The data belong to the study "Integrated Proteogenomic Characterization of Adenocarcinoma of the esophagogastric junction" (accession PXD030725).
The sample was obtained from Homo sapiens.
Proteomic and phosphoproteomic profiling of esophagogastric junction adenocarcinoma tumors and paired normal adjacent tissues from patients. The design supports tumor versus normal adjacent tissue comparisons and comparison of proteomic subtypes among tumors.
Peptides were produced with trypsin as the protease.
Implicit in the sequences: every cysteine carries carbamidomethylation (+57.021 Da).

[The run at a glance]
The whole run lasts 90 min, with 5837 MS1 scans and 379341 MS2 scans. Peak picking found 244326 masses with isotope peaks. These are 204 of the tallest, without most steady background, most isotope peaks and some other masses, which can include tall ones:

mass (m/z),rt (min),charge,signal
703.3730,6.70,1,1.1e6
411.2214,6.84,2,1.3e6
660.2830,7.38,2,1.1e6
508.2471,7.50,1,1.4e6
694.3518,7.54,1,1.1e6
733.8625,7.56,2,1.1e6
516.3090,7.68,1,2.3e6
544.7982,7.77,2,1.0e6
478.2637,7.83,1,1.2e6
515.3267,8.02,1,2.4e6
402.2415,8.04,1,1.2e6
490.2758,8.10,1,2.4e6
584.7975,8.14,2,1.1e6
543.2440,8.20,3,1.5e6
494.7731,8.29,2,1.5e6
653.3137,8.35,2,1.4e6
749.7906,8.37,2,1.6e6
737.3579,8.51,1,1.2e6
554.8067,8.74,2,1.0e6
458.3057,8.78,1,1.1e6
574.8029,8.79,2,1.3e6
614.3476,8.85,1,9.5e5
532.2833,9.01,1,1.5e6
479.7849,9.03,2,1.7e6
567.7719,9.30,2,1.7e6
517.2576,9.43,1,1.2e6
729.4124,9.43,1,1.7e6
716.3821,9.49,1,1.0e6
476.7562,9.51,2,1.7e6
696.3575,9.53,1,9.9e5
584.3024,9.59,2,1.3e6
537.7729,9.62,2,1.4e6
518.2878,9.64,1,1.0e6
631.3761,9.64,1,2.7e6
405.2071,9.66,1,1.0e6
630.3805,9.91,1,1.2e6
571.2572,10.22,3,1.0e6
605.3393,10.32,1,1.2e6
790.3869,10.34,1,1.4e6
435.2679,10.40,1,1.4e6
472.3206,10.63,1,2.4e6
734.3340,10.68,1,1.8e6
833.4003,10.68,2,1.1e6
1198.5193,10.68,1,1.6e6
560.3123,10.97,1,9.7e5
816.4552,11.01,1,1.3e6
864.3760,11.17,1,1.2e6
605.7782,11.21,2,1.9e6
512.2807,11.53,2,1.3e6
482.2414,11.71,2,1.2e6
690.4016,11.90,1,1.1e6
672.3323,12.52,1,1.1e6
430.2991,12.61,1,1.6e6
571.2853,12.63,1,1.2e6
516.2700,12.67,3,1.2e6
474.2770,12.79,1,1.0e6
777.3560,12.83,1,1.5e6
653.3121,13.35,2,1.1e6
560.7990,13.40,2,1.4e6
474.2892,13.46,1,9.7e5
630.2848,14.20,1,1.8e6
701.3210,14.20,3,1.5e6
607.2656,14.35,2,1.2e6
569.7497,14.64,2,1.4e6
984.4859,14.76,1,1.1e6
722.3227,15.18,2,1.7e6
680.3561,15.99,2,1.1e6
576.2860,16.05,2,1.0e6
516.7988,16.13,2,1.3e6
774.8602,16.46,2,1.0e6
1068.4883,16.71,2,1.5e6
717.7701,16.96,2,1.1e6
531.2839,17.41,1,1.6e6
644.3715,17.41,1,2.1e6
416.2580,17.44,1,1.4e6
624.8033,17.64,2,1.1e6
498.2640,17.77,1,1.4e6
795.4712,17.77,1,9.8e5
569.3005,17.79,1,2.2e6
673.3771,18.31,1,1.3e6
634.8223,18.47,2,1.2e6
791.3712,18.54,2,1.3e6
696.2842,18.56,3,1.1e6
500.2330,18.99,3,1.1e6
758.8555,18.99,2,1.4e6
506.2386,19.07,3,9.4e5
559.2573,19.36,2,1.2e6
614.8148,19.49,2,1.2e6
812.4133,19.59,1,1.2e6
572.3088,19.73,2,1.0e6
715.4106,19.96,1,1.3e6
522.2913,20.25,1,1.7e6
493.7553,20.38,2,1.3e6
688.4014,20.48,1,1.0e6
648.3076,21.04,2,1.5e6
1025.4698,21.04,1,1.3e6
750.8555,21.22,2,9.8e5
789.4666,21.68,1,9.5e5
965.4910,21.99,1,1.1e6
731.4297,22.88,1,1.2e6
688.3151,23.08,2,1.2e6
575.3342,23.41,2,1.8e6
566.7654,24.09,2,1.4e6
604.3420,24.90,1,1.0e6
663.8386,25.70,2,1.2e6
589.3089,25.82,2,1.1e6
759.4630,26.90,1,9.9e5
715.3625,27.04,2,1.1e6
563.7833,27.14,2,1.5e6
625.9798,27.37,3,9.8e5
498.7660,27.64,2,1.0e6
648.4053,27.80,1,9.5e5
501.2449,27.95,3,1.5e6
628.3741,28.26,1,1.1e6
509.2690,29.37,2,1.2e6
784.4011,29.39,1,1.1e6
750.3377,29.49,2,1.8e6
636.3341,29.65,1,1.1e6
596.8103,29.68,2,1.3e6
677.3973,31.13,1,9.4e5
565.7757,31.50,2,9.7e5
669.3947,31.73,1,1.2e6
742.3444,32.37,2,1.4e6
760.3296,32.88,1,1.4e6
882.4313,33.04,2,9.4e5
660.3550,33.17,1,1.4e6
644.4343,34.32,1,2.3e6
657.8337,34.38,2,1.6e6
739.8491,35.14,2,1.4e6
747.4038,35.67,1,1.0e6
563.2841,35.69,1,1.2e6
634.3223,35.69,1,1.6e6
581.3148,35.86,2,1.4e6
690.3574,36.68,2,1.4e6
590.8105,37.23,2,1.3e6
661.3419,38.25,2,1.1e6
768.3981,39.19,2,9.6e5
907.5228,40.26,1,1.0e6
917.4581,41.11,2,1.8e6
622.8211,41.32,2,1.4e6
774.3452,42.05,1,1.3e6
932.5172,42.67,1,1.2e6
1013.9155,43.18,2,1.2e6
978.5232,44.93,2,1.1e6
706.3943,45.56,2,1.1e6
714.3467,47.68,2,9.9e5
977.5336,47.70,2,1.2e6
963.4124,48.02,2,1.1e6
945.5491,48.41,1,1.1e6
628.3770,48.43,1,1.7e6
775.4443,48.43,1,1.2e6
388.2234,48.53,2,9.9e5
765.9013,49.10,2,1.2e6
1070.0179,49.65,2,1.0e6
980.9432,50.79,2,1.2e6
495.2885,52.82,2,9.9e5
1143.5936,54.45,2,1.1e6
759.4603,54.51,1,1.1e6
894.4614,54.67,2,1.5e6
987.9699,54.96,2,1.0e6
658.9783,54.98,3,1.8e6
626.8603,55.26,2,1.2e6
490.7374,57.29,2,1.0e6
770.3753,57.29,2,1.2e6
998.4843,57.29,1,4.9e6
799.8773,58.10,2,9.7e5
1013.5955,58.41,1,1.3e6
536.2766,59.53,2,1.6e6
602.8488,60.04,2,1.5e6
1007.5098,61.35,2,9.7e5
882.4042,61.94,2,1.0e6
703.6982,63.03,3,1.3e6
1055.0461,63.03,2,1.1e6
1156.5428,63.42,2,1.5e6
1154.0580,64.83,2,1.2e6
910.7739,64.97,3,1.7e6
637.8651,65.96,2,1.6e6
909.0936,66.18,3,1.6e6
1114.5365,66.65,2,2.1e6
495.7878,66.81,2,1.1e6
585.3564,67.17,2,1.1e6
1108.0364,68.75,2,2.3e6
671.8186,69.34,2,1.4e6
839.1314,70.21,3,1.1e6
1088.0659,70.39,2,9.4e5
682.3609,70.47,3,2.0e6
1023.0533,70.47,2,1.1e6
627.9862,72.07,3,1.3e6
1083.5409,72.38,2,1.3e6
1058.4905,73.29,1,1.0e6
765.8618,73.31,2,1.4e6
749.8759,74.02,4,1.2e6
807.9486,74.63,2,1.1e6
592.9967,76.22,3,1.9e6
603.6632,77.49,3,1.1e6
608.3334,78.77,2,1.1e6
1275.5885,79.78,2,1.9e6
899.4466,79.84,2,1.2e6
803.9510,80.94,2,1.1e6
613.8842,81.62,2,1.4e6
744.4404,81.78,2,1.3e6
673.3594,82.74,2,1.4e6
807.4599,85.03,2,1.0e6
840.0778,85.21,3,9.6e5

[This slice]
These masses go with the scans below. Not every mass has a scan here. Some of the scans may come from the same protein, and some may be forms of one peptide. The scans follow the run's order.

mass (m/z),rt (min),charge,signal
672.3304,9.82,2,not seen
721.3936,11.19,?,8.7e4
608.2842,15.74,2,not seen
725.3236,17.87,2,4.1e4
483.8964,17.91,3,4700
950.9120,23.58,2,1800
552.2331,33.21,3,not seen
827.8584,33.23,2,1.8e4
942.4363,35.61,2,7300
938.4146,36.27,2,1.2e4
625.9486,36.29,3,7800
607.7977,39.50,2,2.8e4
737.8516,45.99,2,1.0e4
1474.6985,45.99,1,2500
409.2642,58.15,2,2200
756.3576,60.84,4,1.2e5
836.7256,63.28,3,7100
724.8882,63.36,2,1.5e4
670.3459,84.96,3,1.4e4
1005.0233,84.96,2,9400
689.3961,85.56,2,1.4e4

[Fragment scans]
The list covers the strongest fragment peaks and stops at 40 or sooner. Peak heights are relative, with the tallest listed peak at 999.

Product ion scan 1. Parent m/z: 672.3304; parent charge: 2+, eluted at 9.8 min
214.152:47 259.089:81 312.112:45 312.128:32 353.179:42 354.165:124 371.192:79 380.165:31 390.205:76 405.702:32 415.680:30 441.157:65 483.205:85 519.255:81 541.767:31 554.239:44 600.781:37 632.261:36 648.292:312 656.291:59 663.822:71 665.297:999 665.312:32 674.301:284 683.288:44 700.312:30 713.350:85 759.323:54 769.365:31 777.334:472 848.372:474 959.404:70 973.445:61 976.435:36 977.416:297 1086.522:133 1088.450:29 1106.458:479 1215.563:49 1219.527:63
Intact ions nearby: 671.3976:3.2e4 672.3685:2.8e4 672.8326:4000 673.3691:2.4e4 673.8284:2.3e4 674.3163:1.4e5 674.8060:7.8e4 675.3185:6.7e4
Interpretation: KEIEMHSINDK, 0.90
From: 3-ketodihydrosphingosine reductase (KDSR, Q06136)
Matched peaks:
214.152 47 unknown
259.089 81 unknown
312.112 45 unknown
312.128 32 unknown
353.179 42 unknown
354.165 124 unknown
371.192 79 unknown
380.165 31 unknown
390.205 76 unknown
405.702 32 unknown
415.680 30 unknown
441.157 65 unknown
483.205 85 unknown
519.255 81 unknown
541.767 31 b_9²⁺
554.239 44 unknown
600.781 37 unknown
632.261 36 unknown
648.292 312 unknown
656.291 59 unknown
663.822 71 p-NH3²⁺
665.297 999 unknown
665.312 32 unknown
674.301 284 unknown
683.288 44 unknown
700.312 30 unknown
713.350 85 y_6
759.323 54 unknown
769.365 31 unknown
777.334 472 unknown
848.372 474 unknown
959.404 70 unknown
973.445 61 y_8
976.435 36 unknown
977.416 297 unknown
1086.522 133 y_9
1088.450 29 unknown
1106.458 479 unknown
1215.563 49 y_10
1219.527 63 unknown

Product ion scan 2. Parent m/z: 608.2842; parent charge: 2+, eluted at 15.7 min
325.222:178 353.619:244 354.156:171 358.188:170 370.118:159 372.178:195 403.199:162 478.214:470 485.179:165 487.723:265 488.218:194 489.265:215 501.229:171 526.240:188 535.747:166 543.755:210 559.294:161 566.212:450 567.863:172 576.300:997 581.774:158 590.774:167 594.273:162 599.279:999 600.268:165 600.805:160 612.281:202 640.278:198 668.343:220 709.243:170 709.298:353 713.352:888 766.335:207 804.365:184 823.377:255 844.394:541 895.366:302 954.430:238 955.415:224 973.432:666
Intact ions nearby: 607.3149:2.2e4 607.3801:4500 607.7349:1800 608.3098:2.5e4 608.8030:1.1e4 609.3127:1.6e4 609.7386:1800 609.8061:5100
Interpretation: EIEMHSINDK, 0.99
From: 3-ketodihydrosphingosine reductase (KDSR, Q06136)
Matched peaks:
325.222 178 unknown
353.619 244 unknown
354.156 171 unknown
358.188 170 unknown
370.118 159 unknown
372.178 195 b_3
403.199 162 unknown
478.214 470 y_8-H2O²⁺
485.179 165 int EMHS
487.723 265 unknown
488.218 194 unknown
489.265 215 y_4
501.229 171 unknown
526.240 188 unknown
535.747 166 unknown
543.755 210 unknown
559.294 161 unknown
566.212 450 unknown
567.863 172 unknown
576.300 997 y_5
581.774 158 unknown
590.774 167 unknown
594.273 162 unknown
599.279 999 p-H2O²⁺
600.268 165 unknown
600.805 160 unknown
612.281 202 a_5
640.278 198 b_5
668.343 220 unknown
709.243 170 unknown
709.298 353 b_6-H2O
713.352 888 y_6
766.335 207 unknown
804.365 184 unknown
823.377 255 unknown
844.394 541 y_7
895.366 302 unknown
954.430 238 b_8
955.415 224 y_8-H2O
973.432 666 y_8

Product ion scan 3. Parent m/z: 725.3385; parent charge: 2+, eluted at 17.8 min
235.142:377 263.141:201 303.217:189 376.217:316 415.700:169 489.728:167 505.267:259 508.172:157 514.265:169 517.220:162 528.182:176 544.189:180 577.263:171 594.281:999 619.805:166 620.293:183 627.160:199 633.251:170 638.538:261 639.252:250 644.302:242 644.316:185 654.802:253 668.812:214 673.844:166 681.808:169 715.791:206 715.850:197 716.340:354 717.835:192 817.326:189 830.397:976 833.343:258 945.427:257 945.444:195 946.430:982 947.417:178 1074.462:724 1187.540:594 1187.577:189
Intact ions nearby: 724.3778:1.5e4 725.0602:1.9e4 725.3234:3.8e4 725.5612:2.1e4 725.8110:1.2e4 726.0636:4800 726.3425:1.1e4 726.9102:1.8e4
Interpretation: YVLEDGPEEDRK, 0.90
From: Tubulin-specific chaperone E (TBCE, Q15813)
Matched peaks:
235.142 377 a_2
263.141 201 b_2
303.217 189 y_2
376.217 316 b_3
415.700 169 y_7²⁺
489.728 167 unknown
505.267 259 b_4
508.172 157 unknown
514.265 169 unknown
517.220 162 unknown
528.182 176 unknown
544.189 180 unknown
577.263 171 unknown
594.281 999 y_10²⁺
619.805 166 unknown
620.293 183 b_5
627.160 199 unknown
633.251 170 unknown
638.538 261 unknown
639.252 250 unknown
644.302 242 unknown
644.316 185 unknown
654.802 253 unknown
668.812 214 unknown
673.844 166 unknown
681.808 169 unknown
715.791 206 unknown
715.850 197 unknown
716.340 354 p-H2O²⁺
717.835 192 unknown
817.326 189 unknown
830.397 976 y_7
833.343 258 unknown
945.427 257 y_8
945.444 195 unknown
946.430 982 unknown
947.417 178 unknown
1074.462 724 y_9
1187.540 594 y_10
1187.577 189 unknown

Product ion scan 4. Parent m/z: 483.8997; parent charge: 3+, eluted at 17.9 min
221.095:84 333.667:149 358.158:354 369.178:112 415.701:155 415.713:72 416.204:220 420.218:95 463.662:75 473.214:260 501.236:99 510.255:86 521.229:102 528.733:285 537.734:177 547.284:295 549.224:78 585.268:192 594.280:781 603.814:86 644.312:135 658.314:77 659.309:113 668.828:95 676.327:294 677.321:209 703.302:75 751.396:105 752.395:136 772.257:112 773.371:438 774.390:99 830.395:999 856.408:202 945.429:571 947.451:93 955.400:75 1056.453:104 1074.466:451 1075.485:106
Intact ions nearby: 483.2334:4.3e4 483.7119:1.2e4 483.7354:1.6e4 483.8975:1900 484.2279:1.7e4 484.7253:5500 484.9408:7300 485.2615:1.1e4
The same neutral mass as scan 3, in a different charge state and at about the same time. The peaks in common include that scan's y_7, y_7²⁺, y_8, y_9 and y_10²⁺.
Interpretation: YVLEDGPEEDRK, 0.99
From: Tubulin-specific chaperone E (TBCE, Q15813)
Matched peaks:
221.095 84 unknown
333.667 149 unknown
358.158 354 int LED
369.178 112 unknown
415.701 155 y_7²⁺
415.713 72 unknown
416.204 220 unknown
420.218 95 unknown
463.662 75 unknown
473.214 260 y_8²⁺
501.236 99 unknown
510.255 86 unknown
521.229 102 unknown
528.733 285 y_9-H2O²⁺
537.734 177 y_9²⁺
547.284 295 y_4
549.224 78 unknown
585.268 192 y_10-H2O²⁺
594.280 781 y_10²⁺
603.814 86 unknown
644.312 135 unknown
658.314 77 y_5-H2O
659.309 113 b_6-H2O
668.828 95 unknown
676.327 294 y_5
677.321 209 b_6
703.302 75 unknown
751.396 105 unknown
752.395 136 unknown
772.257 112 unknown
773.371 438 y_6
774.390 99 unknown
830.395 999 y_7
856.408 202 unknown
945.429 571 y_8
947.451 93 unknown
955.400 75 unknown
1056.453 104 y_9-H2O
1074.466 451 y_9
1075.485 106 unknown

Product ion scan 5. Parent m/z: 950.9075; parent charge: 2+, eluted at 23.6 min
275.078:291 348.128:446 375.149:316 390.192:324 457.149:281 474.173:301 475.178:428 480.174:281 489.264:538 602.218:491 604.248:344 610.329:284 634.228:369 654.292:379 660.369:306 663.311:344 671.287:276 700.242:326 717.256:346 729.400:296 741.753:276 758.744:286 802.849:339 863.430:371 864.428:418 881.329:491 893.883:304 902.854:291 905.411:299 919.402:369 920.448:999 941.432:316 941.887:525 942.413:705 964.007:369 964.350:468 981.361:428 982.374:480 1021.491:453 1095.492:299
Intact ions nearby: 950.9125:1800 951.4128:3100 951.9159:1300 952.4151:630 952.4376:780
Interpretation: GGCQAQDYTGGM[+15.9949]GIVN[+0.9840]GAK, 0.85
From: Adipocyte enhancer-binding protein 1 (AEBP1, Q8IUX7)
Matched peaks:
275.078 291 b_3
348.128 446 unknown
375.149 316 unknown
390.192 324 y_4
457.149 281 b_5-NH3
474.173 301 b_5
475.178 428 unknown
480.174 281 unknown
489.264 538 y_5
602.218 491 unknown
604.248 344 unknown
610.329 284 unknown
634.228 369 unknown
654.292 379 unknown
660.369 306 unknown
663.311 344 unknown
671.287 276 unknown
700.242 326 unknown
717.256 346 b_7
729.400 296 unknown
741.753 276 unknown
758.744 286 unknown
802.849 339 unknown
863.430 371 y_9
864.428 418 unknown
881.329 491 unknown
893.883 304 y_17²⁺
902.854 291 unknown
905.411 299 unknown
919.402 369 unknown
920.448 999 y_10
941.432 316 unknown
941.887 525 unknown
942.413 705 unknown
964.007 369 unknown
964.350 468 unknown
981.361 428 b_9
982.374 480 unknown
1021.491 453 y_11
1095.492 299 unknown

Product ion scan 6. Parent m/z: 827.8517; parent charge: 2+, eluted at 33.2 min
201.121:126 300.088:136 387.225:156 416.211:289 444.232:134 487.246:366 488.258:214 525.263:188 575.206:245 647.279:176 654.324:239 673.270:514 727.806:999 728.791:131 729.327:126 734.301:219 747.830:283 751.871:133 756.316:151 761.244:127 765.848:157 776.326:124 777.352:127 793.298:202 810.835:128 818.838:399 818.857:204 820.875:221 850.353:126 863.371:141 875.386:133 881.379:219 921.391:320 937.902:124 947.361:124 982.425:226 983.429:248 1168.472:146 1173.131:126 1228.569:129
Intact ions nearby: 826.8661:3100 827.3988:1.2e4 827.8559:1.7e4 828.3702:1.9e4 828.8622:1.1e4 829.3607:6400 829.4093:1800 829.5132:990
Interpretation: CHEFVTFSCPGADK, 0.99
From: Protein kinase C beta type (PRKCB, P05771) (or a close relative)
Matched peaks:
201.121 126 unknown
300.088 136 unknown
387.225 156 unknown
416.211 289 unknown
444.232 134 unknown
487.246 366 y_5
488.258 214 unknown
525.263 188 unknown
575.206 245 unknown
647.279 176 y_6
654.324 239 unknown
673.270 514 b_5
727.806 999 unknown
728.791 131 unknown
729.327 126 unknown
734.301 219 y_7
747.830 283 y_13²⁺
751.871 133 unknown
756.316 151 b_6-H2O
761.244 127 unknown
765.848 157 unknown
776.326 124 unknown
777.352 127 unknown
793.298 202 unknown
810.835 128 unknown
818.838 399 unknown
818.857 204 p-H2O²⁺
820.875 221 unknown
850.353 126 unknown
863.371 141 y_8-H2O
875.386 133 unknown
881.379 219 y_8
921.391 320 b_7
937.902 124 unknown
947.361 124 unknown
982.425 226 y_9
983.429 248 y_9+i
1168.472 146 b_9
1173.131 126 unknown
1228.569 129 y_11

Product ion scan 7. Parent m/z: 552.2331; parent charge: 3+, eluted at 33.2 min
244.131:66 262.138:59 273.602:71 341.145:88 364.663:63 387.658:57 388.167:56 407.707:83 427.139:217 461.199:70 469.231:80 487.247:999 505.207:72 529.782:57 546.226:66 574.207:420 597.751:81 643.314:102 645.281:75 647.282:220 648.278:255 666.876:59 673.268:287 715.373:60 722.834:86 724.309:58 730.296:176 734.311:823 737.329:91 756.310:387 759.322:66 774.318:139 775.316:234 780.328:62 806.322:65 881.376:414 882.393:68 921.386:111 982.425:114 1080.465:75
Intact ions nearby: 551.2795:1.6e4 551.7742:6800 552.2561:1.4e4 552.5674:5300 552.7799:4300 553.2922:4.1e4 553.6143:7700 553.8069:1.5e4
Same neutral mass as scan 6, in a different charge state and at about the same time. Shared peaks include scan 6's b_5, b_7, y_5, y_6, y_7, y_8 and y_9.
Interpretation: CHEFVTFSCPGADK, 0.99
From: Protein kinase C beta type (PRKCB, P05771) (or a close relative)
Matched peaks:
244.131 66 y_5²⁺
262.138 59 y_2
273.602 71 unknown
341.145 88 int PGAD
364.663 63 unknown
387.658 57 b_6²⁺
388.167 56 unknown
407.707 83 unknown
427.139 217 b_3
461.199 70 b_7²⁺
469.231 80 y_5-H2O
487.247 999 y_5
505.207 72 unknown
529.782 57 unknown
546.226 66 p-H2O³⁺
574.207 420 b_4
597.751 81 unknown
643.314 102 unknown
645.281 75 a_5
647.282 220 y_6
648.278 255 unknown
666.876 59 unknown
673.268 287 b_5
715.373 60 unknown
722.834 86 unknown
724.309 58 unknown
730.296 176 unknown
734.311 823 y_7
737.329 91 unknown
756.310 387 b_6-H2O
759.322 66 unknown
774.318 139 b_6
775.316 234 unknown
780.328 62 unknown
806.322 65 unknown
881.376 414 y_8
882.393 68 unknown
921.386 111 b_7
982.425 114 y_9
1080.465 75 unknown

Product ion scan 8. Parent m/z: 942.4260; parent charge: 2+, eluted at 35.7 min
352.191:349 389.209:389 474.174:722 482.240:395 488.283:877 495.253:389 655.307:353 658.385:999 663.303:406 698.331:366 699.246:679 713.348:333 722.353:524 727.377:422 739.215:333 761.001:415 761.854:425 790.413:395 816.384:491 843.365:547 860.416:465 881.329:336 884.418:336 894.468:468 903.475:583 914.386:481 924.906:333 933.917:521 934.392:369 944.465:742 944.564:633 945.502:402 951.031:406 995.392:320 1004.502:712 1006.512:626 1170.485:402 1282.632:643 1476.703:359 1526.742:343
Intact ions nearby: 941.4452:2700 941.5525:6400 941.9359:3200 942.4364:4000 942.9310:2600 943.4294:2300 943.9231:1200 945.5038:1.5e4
Interpretation: GGCQAQDYTGGMGIVNGAK, 0.90
From: Adipocyte enhancer-binding protein 1 (AEBP1, Q8IUX7)
Matched peaks:
352.191 349 unknown
389.209 389 y_4
474.174 722 b_5
482.240 395 unknown
488.283 877 y_5
495.253 389 unknown
655.307 353 unknown
658.385 999 y_7
663.303 406 unknown
698.331 366 unknown
699.246 679 b_7-H2O
713.348 333 unknown
722.353 524 unknown
727.377 422 unknown
739.215 333 unknown
761.001 415 unknown
761.854 425 unknown
790.413 395 unknown
816.384 491 unknown
843.365 547 unknown
860.416 465 unknown
881.329 336 unknown
884.418 336 unknown
894.468 468 unknown
903.475 583 y_10
914.386 481 unknown
924.906 333 unknown
933.917 521 p-NH3²⁺
934.392 369 unknown
944.465 742 unknown
944.564 633 unknown
945.502 402 unknown
951.031 406 unknown
995.392 320 unknown
1004.502 712 y_11
1006.512 626 unknown
1170.485 402 unknown
1282.632 643 y_13
1476.703 359 unknown
1526.742 343 unknown

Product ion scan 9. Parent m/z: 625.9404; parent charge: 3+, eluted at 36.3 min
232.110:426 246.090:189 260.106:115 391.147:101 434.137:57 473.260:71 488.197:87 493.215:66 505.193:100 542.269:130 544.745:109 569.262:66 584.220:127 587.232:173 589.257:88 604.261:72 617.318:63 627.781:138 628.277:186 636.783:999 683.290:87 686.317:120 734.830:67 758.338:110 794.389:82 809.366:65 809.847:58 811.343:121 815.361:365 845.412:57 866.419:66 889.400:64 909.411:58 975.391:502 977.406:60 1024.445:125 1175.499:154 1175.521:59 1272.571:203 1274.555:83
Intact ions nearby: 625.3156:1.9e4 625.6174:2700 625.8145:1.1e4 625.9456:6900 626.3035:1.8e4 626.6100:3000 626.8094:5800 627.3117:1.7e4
Interpretation: CVMNVPSLCGTDHTER, 0.99
From: Protein kinase C beta type (PRKCB, P05771)
Matched peaks:
232.110 426 a_2
246.090 189 int MN
260.106 115 b_2
391.147 101 b_3
434.137 57 int CGTD
473.260 71 unknown
488.197 87 y_8²⁺
493.215 66 unknown
505.193 100 b_4
542.269 130 y_4
544.745 109 y_9²⁺
569.262 66 unknown
584.220 127 unknown
587.232 173 b_5-NH3
589.257 88 unknown
604.261 72 b_5
617.318 63 unknown
627.781 138 y_11-H2O²⁺
628.277 186 y_11-NH3²⁺
636.783 999 y_11²⁺
683.290 87 b_6-H2O
686.317 120 y_12²⁺
734.830 67 y_13-NH3²⁺
758.338 110 y_6
794.389 82 unknown
809.366 65 unknown
809.847 58 unknown
811.343 121 unknown
815.361 365 y_7
845.412 57 unknown
866.419 66 unknown
889.400 64 unknown
909.411 58 unknown
975.391 502 y_8
977.406 60 unknown
1024.445 125 unknown
1175.499 154 unknown
1175.521 59 y_10
1272.571 203 y_11
1274.555 83 unknown

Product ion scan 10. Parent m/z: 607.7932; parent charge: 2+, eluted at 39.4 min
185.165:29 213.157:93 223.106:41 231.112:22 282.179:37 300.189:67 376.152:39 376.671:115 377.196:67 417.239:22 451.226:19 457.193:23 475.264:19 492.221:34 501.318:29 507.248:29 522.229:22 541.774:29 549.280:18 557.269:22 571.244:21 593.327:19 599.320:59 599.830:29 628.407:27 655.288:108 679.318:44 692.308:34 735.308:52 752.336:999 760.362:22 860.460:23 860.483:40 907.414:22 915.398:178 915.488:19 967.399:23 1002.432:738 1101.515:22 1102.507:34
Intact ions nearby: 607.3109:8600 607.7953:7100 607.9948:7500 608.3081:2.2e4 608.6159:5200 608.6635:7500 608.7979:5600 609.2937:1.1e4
Interpretation: LVSYPYDMAR, 0.99
From: Adipocyte enhancer-binding protein 1 (AEBP1, Q8IUX7)
Matched peaks:
185.165 29 a_2
213.157 93 b_2
223.106 41 unknown
231.112 22 unknown
282.179 37 b_3-H2O
300.189 67 b_3
376.152 39 unknown
376.671 115 y_6²⁺
377.196 67 y_3
417.239 22 unknown
451.226 19 unknown
457.193 23 unknown
475.264 19 unknown
492.221 34 y_4
501.318 29 unknown
507.248 29 unknown
522.229 22 unknown
541.774 29 unknown
549.280 18 unknown
557.269 22 unknown
571.244 21 unknown
593.327 19 unknown
599.320 59 unknown
599.830 29 unknown
628.407 27 unknown
655.288 108 y_5
679.318 44 unknown
692.308 34 unknown
735.308 52 y_6-NH3
752.336 999 y_6
760.362 22 unknown
860.460 23 unknown
860.483 40 unknown
907.414 22 unknown
915.398 178 y_7
915.488 19 unknown
967.399 23 unknown
1002.432 738 y_8
1101.515 22 y_9
1102.507 34 unknown

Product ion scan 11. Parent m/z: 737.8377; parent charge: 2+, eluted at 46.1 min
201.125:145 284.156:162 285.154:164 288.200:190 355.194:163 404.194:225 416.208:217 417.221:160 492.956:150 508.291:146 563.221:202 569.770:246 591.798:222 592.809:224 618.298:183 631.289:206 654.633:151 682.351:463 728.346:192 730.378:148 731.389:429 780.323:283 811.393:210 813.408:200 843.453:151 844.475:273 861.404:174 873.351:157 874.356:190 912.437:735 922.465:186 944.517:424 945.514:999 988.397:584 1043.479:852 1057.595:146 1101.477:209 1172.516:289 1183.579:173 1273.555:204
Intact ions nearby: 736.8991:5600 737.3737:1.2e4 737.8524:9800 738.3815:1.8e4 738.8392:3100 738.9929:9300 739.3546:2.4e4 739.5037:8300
Interpretation: STGWMTESSYGLR, 0.99
From: Neutral alpha-glucosidase C (GANC, Q8TET4)
Matched peaks:
201.125 145 unknown
284.156 162 unknown
285.154 164 unknown
288.200 190 y_2
355.194 163 unknown
404.194 225 unknown
416.208 217 unknown
417.221 160 unknown
492.956 150 unknown
508.291 146 y_4
563.221 202 b_5
569.770 246 unknown
591.798 222 unknown
592.809 224 unknown
618.298 183 unknown
631.289 206 unknown
654.633 151 unknown
682.351 463 y_6
728.346 192 unknown
730.378 148 unknown
731.389 429 unknown
780.323 283 unknown
811.393 210 y_7
813.408 200 unknown
843.453 151 unknown
844.475 273 unknown
861.404 174 unknown
873.351 157 unknown
874.356 190 unknown
912.437 735 y_8
922.465 186 unknown
944.517 424 unknown
945.514 999 unknown
988.397 584 unknown
1043.479 852 y_9
1057.595 146 unknown
1101.477 209 unknown
1172.516 289 unknown
1183.579 173 unknown
1273.555 204 unknown
Likely interfering peptide: LSSQITLLEAQNR (2+, m/z 736.90): 417.221 y_3, 730.378 y_6, 944.517 y_8, 1057.595 y_9

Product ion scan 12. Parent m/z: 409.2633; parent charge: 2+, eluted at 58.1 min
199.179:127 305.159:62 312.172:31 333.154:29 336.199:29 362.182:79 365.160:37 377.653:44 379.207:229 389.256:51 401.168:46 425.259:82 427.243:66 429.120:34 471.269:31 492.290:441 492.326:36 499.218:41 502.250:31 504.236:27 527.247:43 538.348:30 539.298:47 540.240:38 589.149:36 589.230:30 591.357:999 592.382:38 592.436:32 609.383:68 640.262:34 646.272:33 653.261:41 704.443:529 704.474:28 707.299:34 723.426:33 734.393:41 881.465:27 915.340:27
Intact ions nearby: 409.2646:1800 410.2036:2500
Interpretation: ILVLGFR, 0.98
From: Neutral alpha-glucosidase C (GANC, Q8TET4)
Matched peaks:
199.179 127 a_2
305.159 62 y_2-NH3
312.172 31 unknown
333.154 29 unknown
336.199 29 unknown
362.182 79 y_3-NH3
365.160 37 unknown
377.653 44 unknown
379.207 229 y_3
389.256 51 unknown
401.168 46 unknown
425.259 82 unknown
427.243 66 unknown
429.120 34 unknown
471.269 31 unknown
492.290 441 y_4
492.326 36 unknown
499.218 41 unknown
502.250 31 unknown
504.236 27 unknown
527.247 43 unknown
538.348 30 unknown
539.298 47 unknown
540.240 38 unknown
589.149 36 unknown
589.230 30 unknown
591.357 999 y_5
592.382 38 unknown
592.436 32 unknown
609.383 68 unknown
640.262 34 unknown
646.272 33 unknown
653.261 41 unknown
704.443 529 y_6
704.474 28 unknown
707.299 34 unknown
723.426 33 unknown
734.393 41 unknown
881.465 27 unknown
915.340 27 unknown

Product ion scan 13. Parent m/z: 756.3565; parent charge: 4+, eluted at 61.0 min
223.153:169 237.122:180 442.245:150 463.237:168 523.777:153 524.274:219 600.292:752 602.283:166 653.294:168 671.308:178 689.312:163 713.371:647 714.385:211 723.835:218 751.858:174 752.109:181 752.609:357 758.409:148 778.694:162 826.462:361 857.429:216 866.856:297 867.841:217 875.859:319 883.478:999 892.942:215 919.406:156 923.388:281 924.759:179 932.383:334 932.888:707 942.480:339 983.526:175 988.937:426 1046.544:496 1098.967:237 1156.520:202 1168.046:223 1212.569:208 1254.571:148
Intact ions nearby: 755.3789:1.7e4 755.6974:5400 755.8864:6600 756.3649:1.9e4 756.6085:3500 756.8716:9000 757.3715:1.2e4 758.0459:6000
Interpretation: IHTYSSPTFCDHCGSLLYGLIHQGMK, 0.99
From: Protein kinase C beta type (PRKCB, P05771)
Matched peaks:
223.153 169 a_2
237.122 180 unknown
442.245 150 y_8²⁺
463.237 168 y_4
523.777 153 y_9²⁺
524.274 219 unknown
600.292 752 y_5
602.283 166 b_5
653.294 168 unknown
671.308 178 b_6-H2O
689.312 163 b_6
713.371 647 y_6
714.385 211 unknown
723.835 218 unknown
751.858 174 p-H2O⁴⁺
752.109 181 p-NH3⁴⁺
752.609 357 unknown
758.409 148 unknown
778.694 162 y_20³⁺
826.462 361 y_7
857.429 216 y_15²⁺
866.856 297 b_15-H2O²⁺
867.841 217 unknown
875.859 319 b_15²⁺
883.478 999 y_8
892.942 215 unknown
919.406 156 unknown
923.388 281 b_16-H2O²⁺
924.759 179 y_24³⁺
932.383 334 b_16²⁺
932.888 707 b_16²⁺+i
942.480 339 unknown
983.526 175 unknown
988.937 426 b_17²⁺
1046.544 496 y_9
1098.967 237 b_19²⁺
1156.520 202 unknown
1168.046 223 unknown
1212.569 208 unknown
1254.571 148 y_22²⁺

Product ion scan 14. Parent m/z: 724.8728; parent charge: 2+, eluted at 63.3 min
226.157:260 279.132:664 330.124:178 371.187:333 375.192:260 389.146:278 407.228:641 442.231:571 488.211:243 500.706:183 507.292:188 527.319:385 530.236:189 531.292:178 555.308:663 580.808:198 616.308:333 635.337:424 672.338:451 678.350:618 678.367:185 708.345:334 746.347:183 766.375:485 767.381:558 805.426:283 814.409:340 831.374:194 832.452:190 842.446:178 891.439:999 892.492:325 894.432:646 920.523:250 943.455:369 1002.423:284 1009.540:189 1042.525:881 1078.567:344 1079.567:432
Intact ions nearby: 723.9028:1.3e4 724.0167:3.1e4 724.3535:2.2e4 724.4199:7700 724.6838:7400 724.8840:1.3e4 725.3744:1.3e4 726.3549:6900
Interpretation: GLAEALQMEVKPY, 0.99
From: 3-ketodihydrosphingosine reductase (KDSR, Q06136)
Matched peaks:
226.157 260 unknown
279.132 664 y_2
330.124 178 unknown
371.187 333 b_4
375.192 260 unknown
389.146 278 int QME
407.228 641 y_3
442.231 571 b_5
488.211 243 unknown
500.706 183 unknown
507.292 188 unknown
527.319 385 a_6
530.236 189 unknown
531.292 178 unknown
555.308 663 b_6
580.808 198 unknown
616.308 333 unknown
635.337 424 y_5
672.338 451 unknown
678.350 618 unknown
678.367 185 unknown
708.345 334 unknown
746.347 183 unknown
766.375 485 y_6
767.381 558 unknown
805.426 283 unknown
814.409 340 b_8
831.374 194 unknown
832.452 190 unknown
842.446 178 unknown
891.439 999 unknown
892.492 325 unknown
894.432 646 y_7
920.523 250 unknown
943.455 369 b_9
1002.423 284 unknown
1009.540 189 unknown
1042.525 881 b_10
1078.567 344 y_9
1079.567 432 y_9+i

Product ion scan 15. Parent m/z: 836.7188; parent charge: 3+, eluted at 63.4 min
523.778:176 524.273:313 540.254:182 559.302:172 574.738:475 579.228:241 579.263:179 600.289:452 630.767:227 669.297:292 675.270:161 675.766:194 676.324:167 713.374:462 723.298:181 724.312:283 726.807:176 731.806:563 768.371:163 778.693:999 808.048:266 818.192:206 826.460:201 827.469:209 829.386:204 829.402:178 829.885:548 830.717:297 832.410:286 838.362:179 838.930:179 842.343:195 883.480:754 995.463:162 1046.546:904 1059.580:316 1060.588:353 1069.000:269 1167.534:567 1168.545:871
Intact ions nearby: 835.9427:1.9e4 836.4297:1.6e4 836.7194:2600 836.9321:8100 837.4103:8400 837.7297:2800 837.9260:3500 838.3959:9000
Against scan 13, the neutral mass is about 514.26 Da lighter. Shared peaks include that scan's y_5, y_6, y_7, y_8, y_9, y_9²⁺ and y_20³⁺. Moved by the same mass, divided by the ion's charge: scan 13's b_17²⁺ to 731.806 (b_13²⁺ here).
Interpretation: SSPTFCDHCGSLLYGLIHQGMK, 0.90
From: Protein kinase C beta type (PRKCB, P05771)
Matched peaks:
523.778 176 y_9²⁺
524.273 313 unknown
540.254 182 unknown
559.302 172 unknown
574.738 475 unknown
579.228 241 unknown
579.263 179 unknown
600.289 452 y_5
630.767 227 unknown
669.297 292 unknown
675.270 161 b_12²⁺
675.766 194 b_12²⁺+i
676.324 167 unknown
713.374 462 y_6
723.298 181 unknown
724.312 283 unknown
726.807 176 unknown
731.806 563 b_13²⁺
768.371 163 unknown
778.693 999 y_20³⁺
808.048 266 unknown
818.192 206 unknown
826.460 201 y_7
827.469 209 y_7+i
829.386 204 unknown
829.402 178 unknown
829.885 548 unknown
830.717 297 p-H2O³⁺
832.410 286 unknown
838.362 179 unknown
838.930 179 unknown
842.343 195 unknown
883.480 754 y_8
995.463 162 unknown
1046.546 904 y_9
1059.580 316 unknown
1060.588 353 unknown
1069.000 269 unknown
1167.534 567 y_20²⁺
1168.545 871 unknown

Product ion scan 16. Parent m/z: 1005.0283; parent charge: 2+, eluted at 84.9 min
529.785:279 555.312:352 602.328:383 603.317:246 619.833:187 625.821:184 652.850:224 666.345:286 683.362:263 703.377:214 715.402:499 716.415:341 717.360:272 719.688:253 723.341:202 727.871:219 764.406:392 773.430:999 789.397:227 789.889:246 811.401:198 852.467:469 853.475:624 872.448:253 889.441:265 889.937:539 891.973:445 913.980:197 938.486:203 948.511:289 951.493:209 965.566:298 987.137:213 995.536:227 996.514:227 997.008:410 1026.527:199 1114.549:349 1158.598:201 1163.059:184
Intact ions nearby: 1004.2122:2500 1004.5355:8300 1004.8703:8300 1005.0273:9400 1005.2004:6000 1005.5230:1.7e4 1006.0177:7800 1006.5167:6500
Interpretation: NLLSSWDEVIHIADQLR, 0.90
From: Tubulin-specific chaperone E (TBCE, Q15813)
Matched peaks:
529.785 279 unknown
555.312 352 unknown
602.328 383 y_5
603.317 246 unknown
619.833 187 unknown
625.821 184 unknown
652.850 224 unknown
666.345 286 unknown
683.362 263 b_6-H2O
703.377 214 unknown
715.402 499 y_6
716.415 341 unknown
717.360 272 unknown
719.688 253 unknown
723.341 202 unknown
727.871 219 unknown
764.406 392 unknown
773.430 999 unknown
789.397 227 unknown
789.889 246 unknown
811.401 198 unknown
852.467 469 y_7
853.475 624 unknown
872.448 253 unknown
889.441 265 unknown
889.937 539 unknown
891.973 445 unknown
913.980 197 unknown
938.486 203 unknown
948.511 289 y_8-NH3
951.493 209 unknown
965.566 298 y_8
987.137 213 unknown
995.536 227 unknown
996.514 227 p-NH3²⁺
997.008 410 p-NH3²⁺+i
1026.527 199 unknown
1114.549 349 unknown
1158.598 201 unknown
1163.059 184 unknown

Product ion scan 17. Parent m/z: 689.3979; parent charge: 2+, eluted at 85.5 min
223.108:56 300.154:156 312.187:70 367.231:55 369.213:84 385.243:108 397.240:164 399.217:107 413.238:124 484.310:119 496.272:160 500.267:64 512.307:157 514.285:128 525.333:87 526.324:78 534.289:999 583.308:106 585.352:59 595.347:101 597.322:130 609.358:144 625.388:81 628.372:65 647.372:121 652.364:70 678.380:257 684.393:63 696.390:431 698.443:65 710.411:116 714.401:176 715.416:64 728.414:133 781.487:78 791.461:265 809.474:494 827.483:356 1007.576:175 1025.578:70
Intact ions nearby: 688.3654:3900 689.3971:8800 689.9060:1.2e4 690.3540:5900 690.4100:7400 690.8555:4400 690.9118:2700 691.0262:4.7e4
Interpretation: not identified

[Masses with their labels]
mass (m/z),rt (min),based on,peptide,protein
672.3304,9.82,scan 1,KEIEMHSINDK,KDSR
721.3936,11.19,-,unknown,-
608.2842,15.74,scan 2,EIEMHSINDK,KDSR
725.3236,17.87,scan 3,YVLEDGPEEDRK,TBCE
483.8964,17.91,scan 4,YVLEDGPEEDRK,TBCE
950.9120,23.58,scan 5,GGCQAQDYTGGM[+15.9949]GIVN[+0.9840]GAK,AEBP1
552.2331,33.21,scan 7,CHEFVTFSCPGADK,PRKCB (or a close relative)
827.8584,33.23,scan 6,CHEFVTFSCPGADK,PRKCB (or a close relative)
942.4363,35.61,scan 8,GGCQAQDYTGGMGIVNGAK,AEBP1
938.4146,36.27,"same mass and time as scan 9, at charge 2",CVMNVPSLCGTDHTER,PRKCB
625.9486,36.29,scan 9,CVMNVPSLCGTDHTER,PRKCB
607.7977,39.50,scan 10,LVSYPYDMAR,AEBP1
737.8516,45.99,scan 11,STGWMTESSYGLR,GANC
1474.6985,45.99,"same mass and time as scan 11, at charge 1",STGWMTESSYGLR,GANC
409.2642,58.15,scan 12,ILVLGFR,GANC
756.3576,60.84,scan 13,IHTYSSPTFCDHCGSLLYGLIHQGMK,PRKCB
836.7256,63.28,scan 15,SSPTFCDHCGSLLYGLIHQGMK,PRKCB
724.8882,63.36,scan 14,GLAEALQMEVKPY,KDSR
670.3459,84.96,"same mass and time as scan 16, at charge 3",NLLSSWDEVIHIADQLR,TBCE
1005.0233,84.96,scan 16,NLLSSWDEVIHIADQLR,TBCE
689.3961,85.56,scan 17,unknown,-

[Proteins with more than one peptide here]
- Scans 1, 2 and 14: 3 peptides of 3-ketodihydrosphingosine reductase (KDSR, Q06136). These scans cover residues 74-84 and 195-207 of its 332 residues.
- Scans 3, 4 and 16: 2 peptides of Tubulin-specific chaperone E (TBCE, Q15813). These scans cover residues 89-100 and 163-179 of its 527 residues.
- Scans 5, 8 and 10: 2 peptides of Adipocyte enhancer-binding protein 1 (AEBP1, Q8IUX7). These scans cover residues 768-777 and 832-850 of its 1158 residues.
- Scans 6, 7, 9, 13 and 15: 4 peptides of Protein kinase C beta type (PRKCB, P05771). These scans cover residues 78-91, 106-131 and 143-158 of its 671 residues. 1 of the peptides could also come from a close relative.
- Scans 11 and 12: 2 peptides of Neutral alpha-glucosidase C (GANC, Q8TET4). These scans cover residues 788-800 and 861-867 of its 914 residues.